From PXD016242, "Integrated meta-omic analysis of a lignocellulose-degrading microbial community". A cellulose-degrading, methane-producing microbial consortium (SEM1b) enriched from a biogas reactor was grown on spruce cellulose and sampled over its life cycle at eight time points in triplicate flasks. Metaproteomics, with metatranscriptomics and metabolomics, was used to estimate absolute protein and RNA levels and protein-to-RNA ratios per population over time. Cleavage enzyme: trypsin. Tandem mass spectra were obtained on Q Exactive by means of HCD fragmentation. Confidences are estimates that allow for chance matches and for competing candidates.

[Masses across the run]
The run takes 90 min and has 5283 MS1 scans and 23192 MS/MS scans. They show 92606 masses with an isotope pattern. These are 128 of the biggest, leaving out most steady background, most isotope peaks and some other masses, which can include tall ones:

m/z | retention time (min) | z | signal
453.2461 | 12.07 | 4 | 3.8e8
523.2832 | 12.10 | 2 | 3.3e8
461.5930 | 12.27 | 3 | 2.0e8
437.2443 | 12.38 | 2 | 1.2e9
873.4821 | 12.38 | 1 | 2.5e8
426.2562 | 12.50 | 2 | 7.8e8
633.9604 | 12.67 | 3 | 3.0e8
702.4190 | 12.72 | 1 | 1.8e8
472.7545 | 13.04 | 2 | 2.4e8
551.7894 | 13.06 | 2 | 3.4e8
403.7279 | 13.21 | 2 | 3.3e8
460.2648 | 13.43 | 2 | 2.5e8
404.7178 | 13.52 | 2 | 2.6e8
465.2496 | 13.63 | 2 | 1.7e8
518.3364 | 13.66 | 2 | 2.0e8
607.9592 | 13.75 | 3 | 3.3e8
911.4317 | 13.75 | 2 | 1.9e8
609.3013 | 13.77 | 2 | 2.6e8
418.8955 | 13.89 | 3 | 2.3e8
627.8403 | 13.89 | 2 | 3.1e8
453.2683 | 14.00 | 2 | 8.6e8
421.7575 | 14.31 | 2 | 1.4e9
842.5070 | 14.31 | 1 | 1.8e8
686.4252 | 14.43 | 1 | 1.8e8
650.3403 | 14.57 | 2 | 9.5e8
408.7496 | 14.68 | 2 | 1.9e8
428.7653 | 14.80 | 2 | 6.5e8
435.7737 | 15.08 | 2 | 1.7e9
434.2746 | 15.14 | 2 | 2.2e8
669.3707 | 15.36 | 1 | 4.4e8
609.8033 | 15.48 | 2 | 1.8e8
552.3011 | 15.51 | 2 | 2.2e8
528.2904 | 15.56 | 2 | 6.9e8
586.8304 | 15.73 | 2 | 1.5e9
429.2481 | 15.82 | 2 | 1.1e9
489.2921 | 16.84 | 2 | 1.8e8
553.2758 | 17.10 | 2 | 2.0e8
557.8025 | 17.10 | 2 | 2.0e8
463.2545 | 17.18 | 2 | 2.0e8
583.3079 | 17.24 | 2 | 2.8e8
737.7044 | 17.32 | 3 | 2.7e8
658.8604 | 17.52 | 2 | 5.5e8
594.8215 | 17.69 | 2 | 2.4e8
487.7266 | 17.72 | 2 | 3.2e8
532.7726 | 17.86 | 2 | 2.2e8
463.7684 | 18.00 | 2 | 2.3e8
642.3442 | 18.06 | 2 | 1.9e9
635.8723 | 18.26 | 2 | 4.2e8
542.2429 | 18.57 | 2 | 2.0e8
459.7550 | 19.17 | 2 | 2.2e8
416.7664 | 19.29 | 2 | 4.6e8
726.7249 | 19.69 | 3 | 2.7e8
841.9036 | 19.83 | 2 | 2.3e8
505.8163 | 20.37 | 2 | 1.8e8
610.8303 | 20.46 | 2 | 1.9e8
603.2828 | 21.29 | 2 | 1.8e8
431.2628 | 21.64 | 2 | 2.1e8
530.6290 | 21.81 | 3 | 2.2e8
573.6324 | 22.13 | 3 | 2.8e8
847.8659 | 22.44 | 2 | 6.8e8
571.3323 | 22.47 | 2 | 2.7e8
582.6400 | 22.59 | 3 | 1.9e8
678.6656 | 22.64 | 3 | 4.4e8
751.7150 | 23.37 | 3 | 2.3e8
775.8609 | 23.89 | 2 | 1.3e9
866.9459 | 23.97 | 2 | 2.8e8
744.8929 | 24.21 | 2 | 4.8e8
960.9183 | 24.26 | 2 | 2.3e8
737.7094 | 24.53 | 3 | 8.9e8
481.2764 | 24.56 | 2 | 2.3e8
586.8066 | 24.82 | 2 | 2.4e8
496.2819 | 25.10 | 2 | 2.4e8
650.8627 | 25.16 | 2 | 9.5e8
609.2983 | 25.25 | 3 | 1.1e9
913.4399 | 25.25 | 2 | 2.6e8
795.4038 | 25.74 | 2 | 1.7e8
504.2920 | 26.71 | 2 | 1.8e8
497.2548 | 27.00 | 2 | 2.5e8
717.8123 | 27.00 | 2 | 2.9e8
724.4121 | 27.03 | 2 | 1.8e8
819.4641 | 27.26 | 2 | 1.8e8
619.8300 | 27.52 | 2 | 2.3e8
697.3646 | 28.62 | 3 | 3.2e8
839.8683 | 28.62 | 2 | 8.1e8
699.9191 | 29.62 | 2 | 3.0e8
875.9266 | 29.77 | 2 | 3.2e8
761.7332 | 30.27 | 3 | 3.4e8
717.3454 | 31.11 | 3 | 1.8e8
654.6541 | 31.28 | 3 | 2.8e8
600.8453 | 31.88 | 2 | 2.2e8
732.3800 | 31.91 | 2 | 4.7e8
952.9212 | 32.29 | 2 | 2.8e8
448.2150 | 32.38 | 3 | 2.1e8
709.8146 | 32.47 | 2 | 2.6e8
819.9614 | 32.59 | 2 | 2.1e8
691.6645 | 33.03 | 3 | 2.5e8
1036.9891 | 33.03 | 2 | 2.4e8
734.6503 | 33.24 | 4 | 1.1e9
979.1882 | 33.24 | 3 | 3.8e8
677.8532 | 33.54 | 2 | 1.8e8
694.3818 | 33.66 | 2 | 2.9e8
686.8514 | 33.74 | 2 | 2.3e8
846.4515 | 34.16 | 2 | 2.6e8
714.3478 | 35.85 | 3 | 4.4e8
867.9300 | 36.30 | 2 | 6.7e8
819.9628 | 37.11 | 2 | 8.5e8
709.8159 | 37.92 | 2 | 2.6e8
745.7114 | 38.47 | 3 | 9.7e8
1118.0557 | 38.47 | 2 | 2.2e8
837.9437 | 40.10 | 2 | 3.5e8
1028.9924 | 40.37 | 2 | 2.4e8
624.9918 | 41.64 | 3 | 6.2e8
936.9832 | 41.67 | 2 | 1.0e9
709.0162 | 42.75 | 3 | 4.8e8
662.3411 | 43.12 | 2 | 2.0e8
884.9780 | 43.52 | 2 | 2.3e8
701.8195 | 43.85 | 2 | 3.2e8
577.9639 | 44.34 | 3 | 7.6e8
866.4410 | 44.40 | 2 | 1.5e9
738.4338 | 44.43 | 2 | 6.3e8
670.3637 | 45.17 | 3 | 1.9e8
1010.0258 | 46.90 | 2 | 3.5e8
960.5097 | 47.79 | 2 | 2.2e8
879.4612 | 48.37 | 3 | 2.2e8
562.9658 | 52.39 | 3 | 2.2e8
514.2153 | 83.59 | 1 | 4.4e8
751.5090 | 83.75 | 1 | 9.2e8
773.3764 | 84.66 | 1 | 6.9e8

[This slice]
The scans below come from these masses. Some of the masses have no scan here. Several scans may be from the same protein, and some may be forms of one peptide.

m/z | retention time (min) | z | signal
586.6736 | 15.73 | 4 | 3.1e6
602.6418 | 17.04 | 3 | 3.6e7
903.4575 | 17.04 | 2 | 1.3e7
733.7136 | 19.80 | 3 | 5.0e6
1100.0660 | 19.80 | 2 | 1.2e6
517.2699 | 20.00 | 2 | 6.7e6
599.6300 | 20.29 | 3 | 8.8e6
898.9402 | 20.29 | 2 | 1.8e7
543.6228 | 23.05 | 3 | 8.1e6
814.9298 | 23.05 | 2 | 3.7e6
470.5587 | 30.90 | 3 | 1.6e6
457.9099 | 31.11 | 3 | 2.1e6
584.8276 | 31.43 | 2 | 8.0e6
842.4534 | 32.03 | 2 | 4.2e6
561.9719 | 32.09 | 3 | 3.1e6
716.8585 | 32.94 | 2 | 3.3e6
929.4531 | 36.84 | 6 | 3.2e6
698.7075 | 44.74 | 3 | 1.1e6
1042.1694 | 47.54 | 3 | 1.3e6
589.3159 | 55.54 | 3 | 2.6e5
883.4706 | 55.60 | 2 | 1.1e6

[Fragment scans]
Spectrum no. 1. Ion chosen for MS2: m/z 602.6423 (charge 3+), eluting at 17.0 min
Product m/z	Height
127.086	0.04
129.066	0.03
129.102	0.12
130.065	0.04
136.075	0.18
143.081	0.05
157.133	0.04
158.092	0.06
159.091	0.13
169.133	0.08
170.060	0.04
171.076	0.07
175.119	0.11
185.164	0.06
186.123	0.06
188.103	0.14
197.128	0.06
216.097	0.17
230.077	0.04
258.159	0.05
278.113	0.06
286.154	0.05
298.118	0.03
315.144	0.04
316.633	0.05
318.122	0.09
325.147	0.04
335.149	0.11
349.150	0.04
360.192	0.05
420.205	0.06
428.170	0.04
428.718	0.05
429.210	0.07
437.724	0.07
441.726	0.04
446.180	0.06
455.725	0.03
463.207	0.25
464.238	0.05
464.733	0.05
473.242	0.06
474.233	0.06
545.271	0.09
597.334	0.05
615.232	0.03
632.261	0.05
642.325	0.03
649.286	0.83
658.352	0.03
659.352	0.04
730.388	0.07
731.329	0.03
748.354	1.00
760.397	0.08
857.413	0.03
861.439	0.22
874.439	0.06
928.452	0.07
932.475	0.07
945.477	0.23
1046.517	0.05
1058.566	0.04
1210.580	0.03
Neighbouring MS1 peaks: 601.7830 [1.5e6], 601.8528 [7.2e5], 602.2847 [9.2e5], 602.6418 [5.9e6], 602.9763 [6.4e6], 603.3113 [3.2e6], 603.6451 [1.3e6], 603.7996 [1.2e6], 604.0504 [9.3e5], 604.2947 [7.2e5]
Marked peaks: 136.075 -> imm. Y, 158.092 -> y1-NH3, 159.091 -> imm. W, 169.133 -> internal PV-CO, 175.119 -> y1, 186.123 -> internal GK, 188.103 -> a2, 197.128 -> internal PV, 216.097 -> b2, 258.159 -> internal VW-CO, 278.113 -> internal YN, 286.154 -> internal VW, 315.144 -> internal WQ, 316.633 -> y4-NH3^2, 318.122 -> y2-NH3, 325.147 -> y4^2, 335.149 -> y2, 349.150 -> internal YNA, 360.192 -> internal PVY, 428.718 -> b8-H2O^2, 429.210 -> b8-NH3^2, 437.724 -> b8^2, 446.180 -> y3-NH3, 463.207 -> y3, 464.238 -> b9-H2O^2, 464.733 -> b9-NH3^2, 473.242 -> b9^2, 474.233 -> internal PVYN, 545.271 -> internal PVYNA, 597.334 -> b6, 632.261 -> y4-NH3, 649.286 -> y4, 658.352 -> internal PVYNAI, 731.329 -> y5-NH3, 748.354 -> y5, 760.397 -> b7, 857.413 -> b8-NH3, 861.439 -> y6, 874.439 -> b8, 928.452 -> b9-NH3, 932.475 -> y7, 945.477 -> b9, 1046.517 -> y8, 1058.566 -> b10
Candidate: NTGKPVYNAIVWQC[Carbamidomethyl]R
How sure: confident, 99%

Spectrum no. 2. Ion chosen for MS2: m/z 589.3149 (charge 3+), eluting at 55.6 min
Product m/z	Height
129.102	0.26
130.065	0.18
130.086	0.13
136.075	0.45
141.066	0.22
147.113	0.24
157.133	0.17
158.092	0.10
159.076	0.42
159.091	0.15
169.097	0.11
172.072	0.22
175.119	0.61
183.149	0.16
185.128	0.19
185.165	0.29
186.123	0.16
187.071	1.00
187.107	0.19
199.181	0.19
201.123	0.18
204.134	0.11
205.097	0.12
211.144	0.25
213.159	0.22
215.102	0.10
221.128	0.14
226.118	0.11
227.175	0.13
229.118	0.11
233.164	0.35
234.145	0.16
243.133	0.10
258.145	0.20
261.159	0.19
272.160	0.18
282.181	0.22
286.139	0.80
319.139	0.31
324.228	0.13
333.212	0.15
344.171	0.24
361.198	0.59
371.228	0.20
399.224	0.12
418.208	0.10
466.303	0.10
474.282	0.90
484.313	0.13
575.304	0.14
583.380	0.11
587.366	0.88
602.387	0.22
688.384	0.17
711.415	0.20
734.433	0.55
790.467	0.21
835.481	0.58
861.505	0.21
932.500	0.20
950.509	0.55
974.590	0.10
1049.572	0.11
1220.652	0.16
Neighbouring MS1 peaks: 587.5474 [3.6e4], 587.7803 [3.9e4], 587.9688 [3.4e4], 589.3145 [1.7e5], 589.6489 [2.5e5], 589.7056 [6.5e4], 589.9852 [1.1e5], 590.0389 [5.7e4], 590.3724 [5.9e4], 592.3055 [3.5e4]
Marked peaks: 158.092 -> y1-NH3, 159.076 -> a2, 159.091 -> imm. W, 172.072 -> internal GN, 175.119 -> y1, 185.165 -> internal VL-CO, 187.071 -> b2, 199.181 -> internal LI-CO, 201.123 -> internal EV-CO, 205.097 -> internal FG, 213.159 -> internal VL, 215.102 -> internal VD, 227.175 -> internal LI, 229.118 -> internal EV, 233.164 -> internal LF-CO, 258.145 -> a3, 261.159 -> internal LF, 286.139 -> b3, 319.139 -> internal FGN, 344.171 -> y2-NH3, 361.198 -> y2, 399.224 -> b4, 418.208 -> internal FGNV, 474.282 -> y3, 587.366 -> y4, 734.433 -> y5, 835.481 -> y6, 932.500 -> y7-H2O, 950.509 -> y7, 1049.572 -> y8, 1220.652 -> y10
Candidate: GEVLFGNVDTFLIWR
How sure: confident, 99%
Probably co-isolated: VSLAIVPLLASTGLVVSK (3+), giving 147.113 -> y1, 187.107 -> b2, 234.145 -> y2, 333.212 -> y3, 371.228 -> b4, 484.313 -> b5, 583.380 -> b6, 602.387 -> y6, 790.467 -> y8, 861.505 -> y9, 974.590 -> y10

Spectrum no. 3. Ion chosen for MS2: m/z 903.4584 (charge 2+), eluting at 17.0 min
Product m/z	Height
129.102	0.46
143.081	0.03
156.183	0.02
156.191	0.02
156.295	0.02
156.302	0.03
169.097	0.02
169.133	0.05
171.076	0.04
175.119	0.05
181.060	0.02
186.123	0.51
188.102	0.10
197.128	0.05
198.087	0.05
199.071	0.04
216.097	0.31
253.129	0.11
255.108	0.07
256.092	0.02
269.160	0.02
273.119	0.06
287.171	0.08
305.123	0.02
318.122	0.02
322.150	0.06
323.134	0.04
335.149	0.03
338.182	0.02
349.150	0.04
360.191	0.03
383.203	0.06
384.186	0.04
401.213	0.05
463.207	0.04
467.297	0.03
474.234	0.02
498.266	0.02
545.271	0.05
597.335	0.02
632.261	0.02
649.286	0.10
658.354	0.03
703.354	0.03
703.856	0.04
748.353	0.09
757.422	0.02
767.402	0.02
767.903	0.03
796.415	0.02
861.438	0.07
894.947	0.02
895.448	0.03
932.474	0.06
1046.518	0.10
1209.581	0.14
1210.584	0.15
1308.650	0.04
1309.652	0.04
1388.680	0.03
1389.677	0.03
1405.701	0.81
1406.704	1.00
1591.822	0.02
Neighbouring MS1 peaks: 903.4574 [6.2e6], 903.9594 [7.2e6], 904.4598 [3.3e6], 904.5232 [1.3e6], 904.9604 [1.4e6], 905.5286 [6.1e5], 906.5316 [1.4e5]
The same neutral mass as scan 1, in a different charge state and at about the same time. Recurring here: that scan's y1, y2, y3, y4, y5, y6, y7 and y8.
Marked peaks: 169.133 -> internal PV-CO, 175.119 -> y1, 186.123 -> internal GK, 188.102 -> a2, 197.128 -> internal PV, 198.087 -> b2-H2O, 199.071 -> b2-NH3, 216.097 -> b2, 255.108 -> b3-H2O, 256.092 -> b3-NH3, 269.160 -> internal TGK-H2O, 273.119 -> b3, 287.171 -> internal TGK, 318.122 -> y2-NH3, 335.149 -> y2, 349.150 -> internal YNA, 360.191 -> internal PVY, 383.203 -> b4-H2O, 384.186 -> b4-NH3, 401.213 -> b4, 463.207 -> y3, 474.234 -> internal PVYN, 498.266 -> b5, 545.271 -> internal PVYNA, 597.335 -> b6, 632.261 -> y4-NH3, 649.286 -> y4, 658.354 -> internal PVYNAI, 703.354 -> y11^2, 703.856 -> y11^2 isotope, 748.353 -> y5, 767.402 -> y12^2, 861.438 -> y6, 894.947 -> parent-NH3^2, 895.448 -> parent-NH3^2 isotope, 932.474 -> y7, 1046.518 -> y8, 1209.581 -> y9, 1210.584 -> y9 isotope, 1308.650 -> y10, 1309.652 -> y10 isotope, 1388.680 -> y11-NH3, 1389.677 -> y11-NH3 isotope, 1405.701 -> y11, 1406.704 -> y11 isotope
Candidate: NTGKPVYNAIVWQC[Carbamidomethyl]R
How sure: confident, 99%

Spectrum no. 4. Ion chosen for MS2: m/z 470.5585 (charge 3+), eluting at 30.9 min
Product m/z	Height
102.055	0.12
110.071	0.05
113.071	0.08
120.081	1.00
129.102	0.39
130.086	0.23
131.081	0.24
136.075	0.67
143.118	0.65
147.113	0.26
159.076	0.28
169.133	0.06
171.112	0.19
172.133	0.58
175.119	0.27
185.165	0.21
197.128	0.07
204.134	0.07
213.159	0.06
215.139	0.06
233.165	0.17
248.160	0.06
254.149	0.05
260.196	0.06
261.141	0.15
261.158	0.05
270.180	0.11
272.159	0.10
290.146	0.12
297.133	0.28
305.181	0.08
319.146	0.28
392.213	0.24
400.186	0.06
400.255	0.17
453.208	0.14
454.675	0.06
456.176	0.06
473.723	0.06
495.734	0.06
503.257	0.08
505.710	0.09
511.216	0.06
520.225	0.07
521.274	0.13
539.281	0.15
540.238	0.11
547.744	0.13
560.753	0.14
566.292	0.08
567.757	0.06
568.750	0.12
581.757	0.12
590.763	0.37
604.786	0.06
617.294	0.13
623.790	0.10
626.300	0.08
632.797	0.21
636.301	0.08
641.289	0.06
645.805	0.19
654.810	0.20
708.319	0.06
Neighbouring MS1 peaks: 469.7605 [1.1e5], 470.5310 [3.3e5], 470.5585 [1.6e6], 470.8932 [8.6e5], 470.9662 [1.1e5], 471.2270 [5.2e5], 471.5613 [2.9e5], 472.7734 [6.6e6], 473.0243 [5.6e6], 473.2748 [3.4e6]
Marked peaks: 120.081 -> imm. F, 129.102 -> y1-H2O, 130.086 -> y1-NH3, 131.081 -> a2, 136.075 -> imm. Y, 143.118 -> internal GL-CO, 147.113 -> y1, 159.076 -> b2, 171.112 -> internal GL, 185.165 -> internal LV-CO, 213.159 -> internal LV, 248.160 -> y2, 254.149 -> b3-H2O, 261.141 -> y5-H2O^2, 270.180 -> internal GLV, 272.159 -> b3, 305.181 -> y3, 392.213 -> y4, 454.675 -> y8-H2O^2, 511.216 -> y9-H2O^2, 520.225 -> y9^2, 521.274 -> y5-H2O, 539.281 -> y5, 560.753 -> y10-H2O^2, 617.294 -> y11-H2O^2, 626.300 -> y11^2, 645.805 -> y12-H2O^2, 654.810 -> y12^2, 708.319 -> b7
Candidate: TGLVIDAYFSGTK and a calcium ion in place of two protons (+37.947 Da), position not fixed by the fragments
How sure: probable, 90%

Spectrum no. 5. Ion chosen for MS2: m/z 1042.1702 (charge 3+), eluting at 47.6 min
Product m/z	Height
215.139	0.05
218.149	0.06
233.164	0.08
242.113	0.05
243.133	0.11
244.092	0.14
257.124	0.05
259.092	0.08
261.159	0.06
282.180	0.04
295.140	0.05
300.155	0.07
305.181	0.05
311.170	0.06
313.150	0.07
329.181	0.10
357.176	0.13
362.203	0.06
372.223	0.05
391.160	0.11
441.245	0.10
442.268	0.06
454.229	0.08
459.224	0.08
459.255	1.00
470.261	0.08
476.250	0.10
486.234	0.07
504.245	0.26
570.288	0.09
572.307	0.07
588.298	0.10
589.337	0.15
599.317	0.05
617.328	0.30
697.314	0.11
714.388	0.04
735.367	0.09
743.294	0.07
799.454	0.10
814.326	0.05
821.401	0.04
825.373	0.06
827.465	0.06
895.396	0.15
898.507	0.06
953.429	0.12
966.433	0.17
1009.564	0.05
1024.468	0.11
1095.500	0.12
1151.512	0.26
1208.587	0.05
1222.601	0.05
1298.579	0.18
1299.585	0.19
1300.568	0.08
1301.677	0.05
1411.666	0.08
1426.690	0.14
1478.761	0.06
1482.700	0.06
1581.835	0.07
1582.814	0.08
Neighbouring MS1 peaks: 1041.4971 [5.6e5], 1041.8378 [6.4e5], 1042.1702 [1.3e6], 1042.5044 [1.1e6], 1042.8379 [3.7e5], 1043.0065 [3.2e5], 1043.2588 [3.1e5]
Marked peaks: 215.139 -> internal EI-CO, 218.149 -> y2, 233.164 -> a2, 242.113 -> internal PGS, 243.133 -> internal EI, 244.092 -> internal DQ, 257.124 -> internal QQ, 261.159 -> b2, 282.180 -> internal PIA, 300.155 -> internal GEI, 305.181 -> y3, 313.150 -> internal PGSA, 357.176 -> internal GGEI, 362.203 -> y4, 391.160 -> internal FGGE, 441.245 -> y5-H2O, 454.229 -> internal PIAGD, 459.255 -> y5, 476.250 -> a5, 486.234 -> b5-H2O, 504.245 -> b5, 570.288 -> y6-H2O, 588.298 -> y6, 589.337 -> a6, 599.317 -> b6-H2O, 617.328 -> b6, 735.367 -> y7, 827.465 -> b8, 895.396 -> y8, 898.507 -> b9, 966.433 -> y9, 1151.512 -> y11, 1298.579 -> y12, 1299.585 -> y12 isotope, 1411.666 -> y13, 1482.700 -> y14
Candidate: LFGGEIPIAGDAGDQQAALFGQAC[Carbamidomethyl]FEPGSAK as its M+2 isotope
How sure: probable, 95%

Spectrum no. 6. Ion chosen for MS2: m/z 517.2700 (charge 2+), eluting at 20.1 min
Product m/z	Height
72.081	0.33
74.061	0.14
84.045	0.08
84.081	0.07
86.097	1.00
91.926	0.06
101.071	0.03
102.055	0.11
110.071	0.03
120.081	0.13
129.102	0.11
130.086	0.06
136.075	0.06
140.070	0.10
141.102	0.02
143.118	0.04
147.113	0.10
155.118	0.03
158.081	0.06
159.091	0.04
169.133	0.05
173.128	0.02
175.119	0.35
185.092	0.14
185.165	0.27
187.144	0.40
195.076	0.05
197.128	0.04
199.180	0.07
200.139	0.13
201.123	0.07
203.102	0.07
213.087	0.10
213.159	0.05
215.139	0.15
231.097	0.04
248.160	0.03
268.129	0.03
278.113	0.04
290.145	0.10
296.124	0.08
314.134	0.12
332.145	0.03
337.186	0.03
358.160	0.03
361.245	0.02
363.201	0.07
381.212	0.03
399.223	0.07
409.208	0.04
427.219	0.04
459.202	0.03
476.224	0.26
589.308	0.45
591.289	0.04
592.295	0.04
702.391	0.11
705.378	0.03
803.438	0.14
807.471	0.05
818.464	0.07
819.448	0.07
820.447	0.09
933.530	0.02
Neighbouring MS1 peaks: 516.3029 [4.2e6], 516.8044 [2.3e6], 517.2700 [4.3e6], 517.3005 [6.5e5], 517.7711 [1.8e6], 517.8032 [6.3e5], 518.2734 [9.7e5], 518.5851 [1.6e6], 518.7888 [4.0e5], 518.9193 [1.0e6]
Marked peaks: 74.061 -> imm. T, 84.045 -> imm. E-H2O, 86.097 -> imm. L/I, 102.055 -> a1, 159.091 -> imm. W, 175.119 -> y1, 187.144 -> internal TI-CO, 197.128 -> internal TI-H2O, 203.102 -> a2, 213.087 -> b2-H2O, 215.139 -> internal TI, 231.097 -> b2, 290.145 -> y2, 314.134 -> b3-H2O, 332.145 -> b3, 427.219 -> b4-H2O, 459.202 -> y3-NH3, 476.224 -> y3, 589.308 -> y4, 702.391 -> y5, 803.438 -> y6
Candidate: ETTILWDR
How sure: confident, 99%

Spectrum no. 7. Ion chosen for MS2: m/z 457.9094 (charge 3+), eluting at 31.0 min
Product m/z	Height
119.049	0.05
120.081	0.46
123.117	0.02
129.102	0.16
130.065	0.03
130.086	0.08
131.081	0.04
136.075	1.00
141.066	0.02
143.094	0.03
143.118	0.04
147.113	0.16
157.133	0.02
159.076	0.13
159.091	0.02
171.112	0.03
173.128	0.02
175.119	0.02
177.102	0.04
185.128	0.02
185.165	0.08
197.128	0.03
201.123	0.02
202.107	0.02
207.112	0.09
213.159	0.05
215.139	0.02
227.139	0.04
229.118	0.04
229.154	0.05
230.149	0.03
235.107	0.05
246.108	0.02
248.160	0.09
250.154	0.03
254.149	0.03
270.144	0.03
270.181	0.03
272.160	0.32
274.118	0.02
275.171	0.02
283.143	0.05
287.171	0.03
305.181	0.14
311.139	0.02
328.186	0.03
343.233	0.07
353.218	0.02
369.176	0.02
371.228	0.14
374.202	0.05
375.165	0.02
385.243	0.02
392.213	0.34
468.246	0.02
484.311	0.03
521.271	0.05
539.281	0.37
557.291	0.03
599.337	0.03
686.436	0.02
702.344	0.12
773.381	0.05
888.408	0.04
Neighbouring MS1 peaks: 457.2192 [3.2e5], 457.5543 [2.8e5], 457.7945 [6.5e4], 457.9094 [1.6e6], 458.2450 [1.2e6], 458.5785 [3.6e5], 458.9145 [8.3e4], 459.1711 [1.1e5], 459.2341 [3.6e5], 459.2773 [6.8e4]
Relative to scan 4, this peptide measures about 37.95 Da lighter. Shared peaks include that scan's b2, b3, y1, y2, y3, y4 and y5.
Marked peaks: 120.081 -> imm. F, 129.102 -> y1-H2O, 130.086 -> y1-NH3, 131.081 -> a2, 136.075 -> imm. Y, 141.066 -> b2-H2O, 143.118 -> internal GL-CO, 147.113 -> y1, 159.076 -> b2, 171.112 -> internal GL, 185.165 -> internal LV-CO, 201.123 -> internal ID-CO, 207.112 -> internal AY-CO, 213.159 -> internal LV, 229.118 -> internal ID, 230.149 -> y2-H2O, 235.107 -> internal AY, 246.108 -> internal SGT, 248.160 -> y2, 254.149 -> b3-H2O, 270.144 -> y5^2, 270.181 -> internal GLV, 272.160 -> b3, 283.143 -> internal YF-CO, 287.171 -> y3-H2O, 305.181 -> y3, 311.139 -> internal YF, 328.186 -> internal VID, 343.233 -> a4, 353.218 -> b4-H2O, 371.228 -> b4, 374.202 -> y4-H2O, 392.213 -> y4, 484.311 -> b5, 521.271 -> y5-H2O, 539.281 -> y5, 599.337 -> b6, 702.344 -> y6, 773.381 -> y7, 888.408 -> y8
Candidate: TGLVIDAYFSGTK
How sure: confident, 99%

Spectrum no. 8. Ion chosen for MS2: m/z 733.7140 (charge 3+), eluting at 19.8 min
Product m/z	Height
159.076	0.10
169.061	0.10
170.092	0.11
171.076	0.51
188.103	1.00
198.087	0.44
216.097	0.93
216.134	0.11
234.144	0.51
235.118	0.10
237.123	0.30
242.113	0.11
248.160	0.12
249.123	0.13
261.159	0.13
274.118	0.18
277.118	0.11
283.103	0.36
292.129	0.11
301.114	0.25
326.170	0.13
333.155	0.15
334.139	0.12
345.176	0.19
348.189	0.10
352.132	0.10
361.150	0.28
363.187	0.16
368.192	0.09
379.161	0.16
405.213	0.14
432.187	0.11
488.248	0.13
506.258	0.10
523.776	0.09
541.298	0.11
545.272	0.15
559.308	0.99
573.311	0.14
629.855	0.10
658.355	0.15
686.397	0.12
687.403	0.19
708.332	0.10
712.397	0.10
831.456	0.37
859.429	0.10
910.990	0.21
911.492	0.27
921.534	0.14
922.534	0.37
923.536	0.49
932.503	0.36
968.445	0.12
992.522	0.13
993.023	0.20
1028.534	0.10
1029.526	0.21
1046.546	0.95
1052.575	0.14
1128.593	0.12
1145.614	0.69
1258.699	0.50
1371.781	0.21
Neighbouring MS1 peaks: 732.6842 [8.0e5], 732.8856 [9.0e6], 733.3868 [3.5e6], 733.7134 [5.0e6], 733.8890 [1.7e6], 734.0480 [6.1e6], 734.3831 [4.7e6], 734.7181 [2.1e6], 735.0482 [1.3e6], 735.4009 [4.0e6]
Marked peaks: 159.076 -> internal GT, 188.103 -> a2, 198.087 -> b2-H2O, 216.097 -> b2, 216.134 -> y2-H2O, 234.144 -> y2, 261.159 -> internal FL, 274.118 -> internal GSF-H2O, 292.129 -> internal GSF, 326.170 -> internal PVE, 345.176 -> y3-H2O, 348.189 -> internal SFL, 361.150 -> b3-H2O, 363.187 -> y3, 379.161 -> b3, 405.213 -> internal GSFL, 523.776 -> y10^2, 541.298 -> y5-H2O, 559.308 -> y5, 573.311 -> y11^2, 629.855 -> y12^2, 686.397 -> y13^2, 687.403 -> y6, 831.456 -> y8, 910.990 -> y18^2, 911.492 -> y18^2 isotope, 932.503 -> y9, 992.522 -> y19^2, 993.023 -> y19^2 isotope, 1028.534 -> y10-H2O, 1029.526 -> y10-NH3, 1046.546 -> y10, 1128.593 -> y11-NH3, 1145.614 -> y11, 1258.699 -> y12, 1371.781 -> y13
Candidate: NTYGTGSFLLVNTGSKPVESK
How sure: confident, 99%

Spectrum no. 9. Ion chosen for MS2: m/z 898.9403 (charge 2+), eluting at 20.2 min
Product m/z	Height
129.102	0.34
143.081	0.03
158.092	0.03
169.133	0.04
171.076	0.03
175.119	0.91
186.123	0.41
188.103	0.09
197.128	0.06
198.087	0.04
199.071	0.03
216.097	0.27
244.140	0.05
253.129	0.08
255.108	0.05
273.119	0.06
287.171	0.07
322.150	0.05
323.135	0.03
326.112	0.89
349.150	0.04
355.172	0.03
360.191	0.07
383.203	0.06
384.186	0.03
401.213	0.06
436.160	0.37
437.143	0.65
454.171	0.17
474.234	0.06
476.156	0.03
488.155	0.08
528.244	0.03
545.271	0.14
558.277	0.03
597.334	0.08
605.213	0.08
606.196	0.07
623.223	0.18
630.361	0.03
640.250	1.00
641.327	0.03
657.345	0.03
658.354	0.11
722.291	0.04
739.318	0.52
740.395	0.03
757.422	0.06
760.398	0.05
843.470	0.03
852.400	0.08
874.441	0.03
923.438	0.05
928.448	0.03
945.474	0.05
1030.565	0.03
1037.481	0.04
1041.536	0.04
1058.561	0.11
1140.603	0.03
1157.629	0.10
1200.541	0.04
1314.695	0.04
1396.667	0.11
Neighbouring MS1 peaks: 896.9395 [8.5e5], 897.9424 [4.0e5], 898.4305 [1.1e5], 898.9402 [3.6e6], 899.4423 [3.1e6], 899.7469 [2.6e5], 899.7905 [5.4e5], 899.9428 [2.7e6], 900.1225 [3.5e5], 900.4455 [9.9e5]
Against scan 3, this peptide measures about 9.04 Da lighter. The peaks in common include scan 3's b2, b3, b4, b6 and y1. Shifted by that mass: scan 3's y2 to 326.112, y3 to 454.171, y4 to 640.250, y5 to 739.318, y6 to 852.400.
Marked peaks: 158.092 -> y1-NH3, 169.133 -> internal PV-CO, 175.119 -> y1, 186.123 -> internal GK, 188.103 -> a2, 197.128 -> internal PV, 198.087 -> b2-H2O, 199.071 -> b2-NH3, 216.097 -> b2, 255.108 -> b3-H2O, 273.119 -> b3, 287.171 -> internal TGK, 326.112 -> y2, 349.150 -> internal YNA, 360.191 -> internal PVY, 383.203 -> b4-H2O, 384.186 -> b4-NH3, 401.213 -> b4, 436.160 -> y3-H2O, 437.143 -> y3-NH3, 454.171 -> y3, 474.234 -> internal PVYN, 545.271 -> internal PVYNA, 597.334 -> b6, 623.223 -> y4-NH3, 640.250 -> y4, 658.354 -> internal PVYNAI, 722.291 -> y5-NH3, 739.318 -> y5, 760.398 -> b7, 852.400 -> y6, 874.441 -> b8, 923.438 -> y7, 928.448 -> b9-NH3, 945.474 -> b9, 1030.565 -> a10, 1037.481 -> y8, 1041.536 -> b10-NH3, 1058.561 -> b10, 1140.603 -> b11-NH3, 1157.629 -> b11, 1200.541 -> y9, 1396.667 -> y11
Candidate: NTGKPVYNAIVWQC[Trioxidation]R
How sure: probable, 90%

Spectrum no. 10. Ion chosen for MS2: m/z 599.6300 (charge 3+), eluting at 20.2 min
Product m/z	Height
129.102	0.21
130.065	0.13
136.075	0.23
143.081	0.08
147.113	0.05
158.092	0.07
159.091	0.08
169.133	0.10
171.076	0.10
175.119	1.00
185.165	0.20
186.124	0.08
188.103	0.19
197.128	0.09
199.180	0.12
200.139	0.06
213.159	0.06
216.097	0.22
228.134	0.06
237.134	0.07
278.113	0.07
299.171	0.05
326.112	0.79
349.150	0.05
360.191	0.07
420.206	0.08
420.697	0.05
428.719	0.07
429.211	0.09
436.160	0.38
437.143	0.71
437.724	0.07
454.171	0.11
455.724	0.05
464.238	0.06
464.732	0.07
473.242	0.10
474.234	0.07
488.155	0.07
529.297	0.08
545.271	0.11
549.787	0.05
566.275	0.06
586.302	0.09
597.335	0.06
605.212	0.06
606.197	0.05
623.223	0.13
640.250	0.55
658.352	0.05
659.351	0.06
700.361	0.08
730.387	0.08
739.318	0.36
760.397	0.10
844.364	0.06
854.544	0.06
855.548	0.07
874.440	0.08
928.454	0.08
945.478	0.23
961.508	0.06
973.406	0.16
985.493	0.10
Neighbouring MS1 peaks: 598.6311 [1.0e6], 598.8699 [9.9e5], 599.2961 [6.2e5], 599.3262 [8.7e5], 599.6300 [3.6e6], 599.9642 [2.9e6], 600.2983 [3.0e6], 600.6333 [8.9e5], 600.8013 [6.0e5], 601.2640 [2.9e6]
Same neutral mass as scan 9, in a different charge state and at about the same time. Shared peaks include that scan's b7, b8, b9, y1, y2, y3, y4 and y5.
Marked peaks: 136.075 -> imm. Y, 158.092 -> y1-NH3, 159.091 -> imm. W, 169.133 -> internal PV-CO, 175.119 -> y1, 185.165 -> internal IV-CO, 186.124 -> internal GK, 188.103 -> a2, 197.128 -> internal PV, 213.159 -> internal IV, 216.097 -> b2, 278.113 -> internal YN, 299.171 -> b6^2, 326.112 -> y2, 349.150 -> internal YNA, 360.191 -> internal PVY, 428.719 -> b8-H2O^2, 429.211 -> b8-NH3^2, 436.160 -> y3-H2O, 437.143 -> y3-NH3, 437.724 -> b8^2, 454.171 -> y3, 464.238 -> b9-H2O^2, 464.732 -> b9-NH3^2, 473.242 -> b9^2, 474.234 -> internal PVYN, 545.271 -> internal PVYNA, 597.335 -> b6, 623.223 -> y4-NH3, 640.250 -> y4, 658.352 -> internal PVYNAI, 739.318 -> y5, 760.397 -> b7, 874.440 -> b8, 928.454 -> b9-NH3, 945.478 -> b9
Candidate: NTGKPVYNAIVWQC[Trioxidation]R
How sure: probable, 90%

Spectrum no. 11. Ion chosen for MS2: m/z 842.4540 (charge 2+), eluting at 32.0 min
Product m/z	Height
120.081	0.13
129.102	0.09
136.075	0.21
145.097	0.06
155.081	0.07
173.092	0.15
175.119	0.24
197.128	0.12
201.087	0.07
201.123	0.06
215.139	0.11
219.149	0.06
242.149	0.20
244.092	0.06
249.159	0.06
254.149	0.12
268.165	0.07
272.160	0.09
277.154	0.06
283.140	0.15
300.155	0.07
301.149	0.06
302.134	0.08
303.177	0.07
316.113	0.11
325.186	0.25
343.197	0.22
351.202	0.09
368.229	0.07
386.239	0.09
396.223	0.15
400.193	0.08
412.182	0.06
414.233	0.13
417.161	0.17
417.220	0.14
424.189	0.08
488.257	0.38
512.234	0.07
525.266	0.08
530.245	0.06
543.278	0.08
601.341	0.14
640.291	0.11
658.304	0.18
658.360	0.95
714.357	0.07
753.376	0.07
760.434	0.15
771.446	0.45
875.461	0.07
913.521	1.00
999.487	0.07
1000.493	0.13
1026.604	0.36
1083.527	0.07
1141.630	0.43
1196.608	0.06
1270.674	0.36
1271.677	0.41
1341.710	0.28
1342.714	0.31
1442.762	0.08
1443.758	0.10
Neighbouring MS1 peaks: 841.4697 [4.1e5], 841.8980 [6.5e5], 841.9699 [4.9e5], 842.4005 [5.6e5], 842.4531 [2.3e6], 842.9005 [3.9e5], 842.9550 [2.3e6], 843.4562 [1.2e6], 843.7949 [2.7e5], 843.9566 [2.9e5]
Marked peaks: 145.097 -> internal TA-CO, 155.081 -> internal TA-H2O, 173.092 -> internal TA, 175.119 -> y1, 197.128 -> internal LT-H2O, 201.087 -> internal AE, 215.139 -> internal LT, 242.149 -> b3, 254.149 -> internal GLT-H2O, 272.160 -> internal GLT, 300.155 -> internal DIA, 302.134 -> internal TAE, 303.177 -> y2, 316.113 -> internal AED, 325.186 -> b4-H2O, 343.197 -> b4, 386.239 -> a5, 396.223 -> b5-H2O, 400.193 -> y3-NH3, 414.233 -> b5, 417.161 -> internal TAED, 417.220 -> y3, 488.257 -> y4, 525.266 -> b6-H2O, 543.278 -> b6, 601.341 -> y5, 640.291 -> b7-H2O, 658.304 -> b7, 658.360 -> y6, 753.376 -> b8-H2O, 771.446 -> y7, 913.521 -> y9, 1026.604 -> y10, 1141.630 -> y11, 1270.674 -> y12, 1271.677 -> y12 isotope, 1341.710 -> y13, 1342.714 -> y13 isotope, 1442.762 -> y14, 1443.758 -> y14 isotope
Candidate: AGLTAEDIAALGIANQR
How sure: confident, 99%

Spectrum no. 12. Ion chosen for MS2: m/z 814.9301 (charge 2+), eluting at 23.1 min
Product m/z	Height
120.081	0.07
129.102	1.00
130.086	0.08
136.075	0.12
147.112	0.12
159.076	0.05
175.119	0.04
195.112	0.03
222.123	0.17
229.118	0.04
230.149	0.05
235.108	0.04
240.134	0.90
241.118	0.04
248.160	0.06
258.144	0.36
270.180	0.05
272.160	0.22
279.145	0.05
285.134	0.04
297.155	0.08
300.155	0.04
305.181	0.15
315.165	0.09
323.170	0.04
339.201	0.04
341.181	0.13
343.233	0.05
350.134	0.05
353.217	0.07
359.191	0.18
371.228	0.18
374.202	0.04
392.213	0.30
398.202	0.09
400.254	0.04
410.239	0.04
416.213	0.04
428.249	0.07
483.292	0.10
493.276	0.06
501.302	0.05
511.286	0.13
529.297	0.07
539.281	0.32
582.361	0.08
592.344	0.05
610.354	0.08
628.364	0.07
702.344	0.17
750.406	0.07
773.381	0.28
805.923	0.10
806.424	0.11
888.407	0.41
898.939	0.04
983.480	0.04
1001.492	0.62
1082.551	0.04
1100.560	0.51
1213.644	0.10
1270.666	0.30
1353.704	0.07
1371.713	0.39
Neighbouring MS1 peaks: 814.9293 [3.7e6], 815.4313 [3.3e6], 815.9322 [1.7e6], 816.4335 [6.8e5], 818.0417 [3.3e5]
Compared with scan 7, the neutral mass is about 257.14 Da heavier. The peaks in common include that scan's y1, y2, y3, y4, y5, y6, y7 and y8. Shifted by that mass: that scan's b2 to 416.213 (b4 here), b3 to 529.297 (b5 here), b4 to 628.364 (b6 here).
Marked peaks: 120.081 -> imm. F, 129.102 -> y1-H2O, 130.086 -> y1-NH3, 136.075 -> imm. Y, 147.112 -> y1, 159.076 -> internal TG, 229.118 -> internal ID, 230.149 -> a2, 235.108 -> internal AY, 240.134 -> b2-H2O, 241.118 -> b2-NH3, 248.160 -> y2, 258.144 -> b2, 270.180 -> internal GLV, 272.160 -> internal TGL, 300.155 -> internal IDA, 305.181 -> y3, 341.181 -> b3-H2O, 350.134 -> internal DAY, 359.191 -> b3, 371.228 -> b7^2, 374.202 -> y4-H2O, 392.213 -> y4, 398.202 -> b4-H2O, 400.254 -> internal KTGL, 416.213 -> b4, 501.302 -> a5, 511.286 -> b5-H2O, 529.297 -> b5, 539.281 -> y5, 610.354 -> b6-H2O, 628.364 -> b6, 702.344 -> y6, 750.406 -> y14^2, 773.381 -> y7, 805.923 -> parent-H2O^2, 806.424 -> parent-H2O^2 isotope, 888.407 -> y8, 983.480 -> y9-H2O, 1001.492 -> y9, 1082.551 -> y10-H2O, 1100.560 -> y10, 1213.644 -> y11, 1270.666 -> y12, 1353.704 -> y13-H2O, 1371.713 -> y13
Candidate: EKTGLVIDAYFSGTK
How sure: confident, 99%

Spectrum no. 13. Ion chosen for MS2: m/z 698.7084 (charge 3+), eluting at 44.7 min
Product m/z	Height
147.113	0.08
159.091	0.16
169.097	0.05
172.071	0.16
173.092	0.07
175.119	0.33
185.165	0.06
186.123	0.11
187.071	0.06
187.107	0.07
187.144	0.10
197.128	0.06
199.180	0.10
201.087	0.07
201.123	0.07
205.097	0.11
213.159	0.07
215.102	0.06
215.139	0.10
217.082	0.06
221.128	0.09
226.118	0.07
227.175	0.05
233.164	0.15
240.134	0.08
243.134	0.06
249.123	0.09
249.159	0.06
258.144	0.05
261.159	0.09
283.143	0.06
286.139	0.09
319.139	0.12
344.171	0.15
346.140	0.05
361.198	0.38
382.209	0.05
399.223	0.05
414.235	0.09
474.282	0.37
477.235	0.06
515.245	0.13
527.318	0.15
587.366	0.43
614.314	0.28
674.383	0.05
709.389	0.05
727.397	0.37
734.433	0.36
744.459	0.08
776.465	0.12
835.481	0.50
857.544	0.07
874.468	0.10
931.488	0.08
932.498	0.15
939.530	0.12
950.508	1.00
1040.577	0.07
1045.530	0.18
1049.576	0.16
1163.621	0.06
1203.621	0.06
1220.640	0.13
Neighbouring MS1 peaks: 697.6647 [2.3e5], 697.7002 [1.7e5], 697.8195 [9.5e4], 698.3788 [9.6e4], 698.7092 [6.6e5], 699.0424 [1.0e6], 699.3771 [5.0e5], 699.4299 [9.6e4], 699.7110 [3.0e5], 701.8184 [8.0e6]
Against scan 2, this peptide measures about 328.18 Da heavier. Shared peaks include that scan's y2, y3, y4, y5, y6, y7, y8 and y10. Moved by the same mass: scan 2's b2 to 515.245 (b5 here), b3 to 614.314 (b6 here), b4 to 727.397 (b7 here).
Marked peaks: 159.091 -> imm. W, 172.071 -> internal GN, 173.092 -> a2, 175.119 -> y1, 185.165 -> internal VL-CO, 186.123 -> internal KG, 187.071 -> internal GE, 187.107 -> internal VD-CO, 199.180 -> internal LI-CO, 201.087 -> b2, 205.097 -> internal FG, 213.159 -> internal VL, 215.102 -> internal VD, 217.082 -> internal DT, 227.175 -> internal LI, 233.164 -> internal LF-CO, 240.134 -> internal EK-H2O, 249.123 -> b5-H2O^2, 258.144 -> internal EK, 261.159 -> internal LF, 286.139 -> internal GEV, 319.139 -> internal FGN, 344.171 -> y2-NH3, 361.198 -> y2, 399.223 -> internal GEVL, 414.235 -> internal KGEV, 474.282 -> y3, 477.235 -> internal DTFL, 515.245 -> b5, 587.366 -> y4, 614.314 -> b6, 709.389 -> b7-H2O, 727.397 -> b7, 734.433 -> y5, 835.481 -> y6, 874.468 -> b8, 931.488 -> b9, 932.498 -> y7-H2O, 950.508 -> y7, 1045.530 -> b10, 1049.576 -> y8, 1163.621 -> y9, 1203.621 -> y10-NH3, 1220.640 -> y10
Candidate: AEKGEVLFGNVDTFLIWR
How sure: confident, 99%

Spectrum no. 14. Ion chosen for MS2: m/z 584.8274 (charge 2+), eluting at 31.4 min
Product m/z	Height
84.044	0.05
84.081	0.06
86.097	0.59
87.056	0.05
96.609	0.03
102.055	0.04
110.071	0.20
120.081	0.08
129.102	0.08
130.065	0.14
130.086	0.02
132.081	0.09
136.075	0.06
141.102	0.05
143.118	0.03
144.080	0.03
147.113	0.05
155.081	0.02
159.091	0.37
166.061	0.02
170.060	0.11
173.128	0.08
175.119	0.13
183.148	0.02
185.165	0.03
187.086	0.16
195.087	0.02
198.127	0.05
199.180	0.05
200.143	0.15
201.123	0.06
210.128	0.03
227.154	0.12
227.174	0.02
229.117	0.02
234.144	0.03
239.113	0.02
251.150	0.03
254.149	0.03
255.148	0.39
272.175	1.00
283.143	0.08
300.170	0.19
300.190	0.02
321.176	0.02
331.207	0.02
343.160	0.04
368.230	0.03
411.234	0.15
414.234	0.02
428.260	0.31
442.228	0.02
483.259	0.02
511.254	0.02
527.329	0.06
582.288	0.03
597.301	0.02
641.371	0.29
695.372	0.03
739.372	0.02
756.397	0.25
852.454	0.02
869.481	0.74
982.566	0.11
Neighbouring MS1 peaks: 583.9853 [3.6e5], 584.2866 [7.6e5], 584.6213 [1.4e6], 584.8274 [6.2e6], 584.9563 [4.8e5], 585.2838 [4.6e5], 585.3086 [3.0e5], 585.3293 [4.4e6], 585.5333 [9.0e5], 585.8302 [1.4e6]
Marked peaks: 86.097 -> imm. L/I, 87.056 -> imm. N, 155.081 -> internal PG, 159.091 -> imm. W, 175.119 -> y1, 199.180 -> internal IL-CO, 201.123 -> internal LD-CO, 227.174 -> internal IL, 229.117 -> internal LD, 254.149 -> internal VPG, 272.175 -> a2, 300.170 -> b2, 331.207 -> y3, 343.160 -> internal LDN, 411.234 -> y4-NH3, 428.260 -> y4, 442.228 -> internal LDNV, 527.329 -> y5, 641.371 -> y6, 739.372 -> y7-NH3, 756.397 -> y7, 852.454 -> y8-NH3, 869.481 -> y8, 982.566 -> y9
Candidate: WILDNVPGVR
How sure: confident, 99%

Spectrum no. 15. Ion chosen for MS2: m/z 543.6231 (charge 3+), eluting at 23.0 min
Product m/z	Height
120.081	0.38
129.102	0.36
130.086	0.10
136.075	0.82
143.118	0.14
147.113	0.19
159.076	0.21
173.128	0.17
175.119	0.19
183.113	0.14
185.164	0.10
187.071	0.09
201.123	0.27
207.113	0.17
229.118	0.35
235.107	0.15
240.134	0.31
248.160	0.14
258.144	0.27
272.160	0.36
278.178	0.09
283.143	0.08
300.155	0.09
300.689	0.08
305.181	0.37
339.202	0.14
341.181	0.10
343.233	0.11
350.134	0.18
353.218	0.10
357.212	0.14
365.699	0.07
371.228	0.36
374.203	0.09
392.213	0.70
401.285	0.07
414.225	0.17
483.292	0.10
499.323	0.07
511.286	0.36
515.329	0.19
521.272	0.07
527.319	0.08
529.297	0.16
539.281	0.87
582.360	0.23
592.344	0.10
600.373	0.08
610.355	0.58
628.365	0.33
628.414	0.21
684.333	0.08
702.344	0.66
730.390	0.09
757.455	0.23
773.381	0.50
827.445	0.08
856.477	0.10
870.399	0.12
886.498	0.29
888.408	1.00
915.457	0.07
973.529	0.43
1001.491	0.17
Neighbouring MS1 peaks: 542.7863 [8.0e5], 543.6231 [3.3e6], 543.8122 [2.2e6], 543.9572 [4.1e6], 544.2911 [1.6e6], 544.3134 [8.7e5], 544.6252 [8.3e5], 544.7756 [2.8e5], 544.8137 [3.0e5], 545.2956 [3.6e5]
Same neutral mass as scan 12, in a different charge state and at about the same time. The peaks in common include scan 12's y2, y3, y4, y5, y6, y7, y8 and y9.
Marked peaks: 120.081 -> imm. F, 129.102 -> y1-H2O, 130.086 -> y1-NH3, 136.075 -> imm. Y, 147.113 -> y1, 159.076 -> internal TG, 187.071 -> internal DA, 207.113 -> internal AY-CO, 229.118 -> internal ID, 235.107 -> internal AY, 240.134 -> b2-H2O, 248.160 -> y2, 258.144 -> b2, 272.160 -> internal TGL, 300.155 -> internal IDA, 305.181 -> y3, 341.181 -> b3-H2O, 350.134 -> internal DAY, 371.228 -> b7^2, 374.203 -> y4-H2O, 392.213 -> y4, 511.286 -> b5-H2O, 521.272 -> y5-H2O, 529.297 -> b5, 539.281 -> y5, 600.373 -> a6, 610.355 -> b6-H2O, 628.365 -> b6, 684.333 -> y6-H2O, 702.344 -> y6, 773.381 -> y7, 856.477 -> b8, 870.399 -> y8-H2O, 888.408 -> y8, 1001.491 -> y9
Candidate: EKTGLVIDAYFSGTK
How sure: confident, 99%
Probably co-isolated: LSEELNLLR (2+), giving 175.119 -> y1, 201.123 -> b2, 401.285 -> y3, 515.329 -> y4, 628.414 -> y5, 757.455 -> y6, 886.498 -> y7, 973.529 -> y8

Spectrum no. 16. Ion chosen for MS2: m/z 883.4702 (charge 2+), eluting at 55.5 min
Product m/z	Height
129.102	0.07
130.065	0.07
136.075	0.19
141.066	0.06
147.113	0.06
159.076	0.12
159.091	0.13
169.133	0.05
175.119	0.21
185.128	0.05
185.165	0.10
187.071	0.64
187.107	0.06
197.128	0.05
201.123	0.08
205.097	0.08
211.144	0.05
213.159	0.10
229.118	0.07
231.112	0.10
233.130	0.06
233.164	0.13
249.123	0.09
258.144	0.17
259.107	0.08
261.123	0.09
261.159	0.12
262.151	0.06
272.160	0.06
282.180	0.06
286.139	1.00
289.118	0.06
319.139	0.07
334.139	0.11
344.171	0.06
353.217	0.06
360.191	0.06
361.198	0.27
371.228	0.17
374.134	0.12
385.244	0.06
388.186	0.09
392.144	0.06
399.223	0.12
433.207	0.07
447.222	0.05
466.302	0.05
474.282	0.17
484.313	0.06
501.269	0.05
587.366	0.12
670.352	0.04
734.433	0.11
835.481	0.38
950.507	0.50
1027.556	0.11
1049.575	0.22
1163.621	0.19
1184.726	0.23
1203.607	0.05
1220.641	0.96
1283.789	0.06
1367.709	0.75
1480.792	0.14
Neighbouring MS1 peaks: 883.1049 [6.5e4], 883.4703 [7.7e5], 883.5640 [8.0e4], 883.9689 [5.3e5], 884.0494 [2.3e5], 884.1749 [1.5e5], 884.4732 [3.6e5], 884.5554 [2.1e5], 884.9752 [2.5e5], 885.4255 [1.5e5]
Same neutral mass as scan 2, at another charge and at about the same time. Recurring here: that scan's y2, y3, y4, y5, y6, y7, y8 and y10.
Marked peaks: 159.076 -> a2, 159.091 -> imm. W, 175.119 -> y1, 185.165 -> internal VL-CO, 187.071 -> b2, 201.123 -> internal EV-CO, 205.097 -> internal FG, 213.159 -> internal VL, 229.118 -> internal EV, 231.112 -> internal TF-H2O, 233.164 -> internal LF-CO, 249.123 -> internal TF, 258.144 -> a3, 261.159 -> internal LF, 286.139 -> b3, 319.139 -> internal FGN, 344.171 -> y2-NH3, 361.198 -> y2, 399.223 -> b4, 474.282 -> y3, 587.366 -> y4, 734.433 -> y5, 835.481 -> y6, 950.507 -> y7, 1049.575 -> y8, 1163.621 -> y9, 1203.607 -> y10-NH3, 1220.641 -> y10, 1367.709 -> y11, 1480.792 -> y12
Candidate: GEVLFGNVDTFLIWR
How sure: confident, 99%
Probably co-isolated: VSLAIVPLLASTGLVVSK (2+), giving 147.113 -> y1, 187.107 -> b2, 371.228 -> b4, 484.313 -> b5, 1184.726 -> y12, 1283.789 -> y13

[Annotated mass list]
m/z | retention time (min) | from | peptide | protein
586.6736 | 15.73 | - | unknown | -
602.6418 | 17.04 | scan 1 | NTGKPVYNAIVWQC[Carbamidomethyl]R | glpK
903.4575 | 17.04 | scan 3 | NTGKPVYNAIVWQC[Carbamidomethyl]R | glpK
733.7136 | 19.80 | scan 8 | NTYGTGSFLLVNTGSKPVESK | glpK
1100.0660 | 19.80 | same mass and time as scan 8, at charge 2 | NTYGTGSFLLVNTGSKPVESK | glpK
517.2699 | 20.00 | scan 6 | ETTILWDR | glpK
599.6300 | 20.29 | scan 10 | NTGKPVYNAIVWQC[Trioxidation]R | glpK
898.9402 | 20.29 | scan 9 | NTGKPVYNAIVWQC[Trioxidation]R | glpK
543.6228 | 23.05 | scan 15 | EKTGLVIDAYFSGTK | glpK
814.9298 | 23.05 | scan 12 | EKTGLVIDAYFSGTK | glpK
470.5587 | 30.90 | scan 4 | TGLVIDAYFSGTK with a calcium ion in place of two protons (+37.947 Da); the site is not settled | glpK
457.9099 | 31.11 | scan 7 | TGLVIDAYFSGTK | glpK
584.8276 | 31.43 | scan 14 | WILDNVPGVR | glpK
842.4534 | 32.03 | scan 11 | AGLTAEDIAALGIANQR | glpK
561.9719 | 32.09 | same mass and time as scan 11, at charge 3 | AGLTAEDIAALGIANQR | glpK
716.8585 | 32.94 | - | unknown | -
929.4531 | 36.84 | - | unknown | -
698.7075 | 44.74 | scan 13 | AEKGEVLFGNVDTFLIWR | glpK
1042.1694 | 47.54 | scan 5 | LFGGEIPIAGDAGDQQAALFGQAC[Carbamidomethyl]FEPGSAK as its M+2 isotope | glpK
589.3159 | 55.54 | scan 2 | GEVLFGNVDTFLIWR | glpK
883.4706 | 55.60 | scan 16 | GEVLFGNVDTFLIWR | glpK

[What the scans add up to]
- Scans 1, 2, 3, 4, 5, 6, 7, 8, 9, 10, 11, 12, 13, 14, 15 and 16: 10 peptides of Glycerol kinase (glpK, B5Y790, Coprothermobacter proteolyticus). These scans cover residues 68-107, 127-141, 144-153, 156-173 and 232-283 of its 498 residues.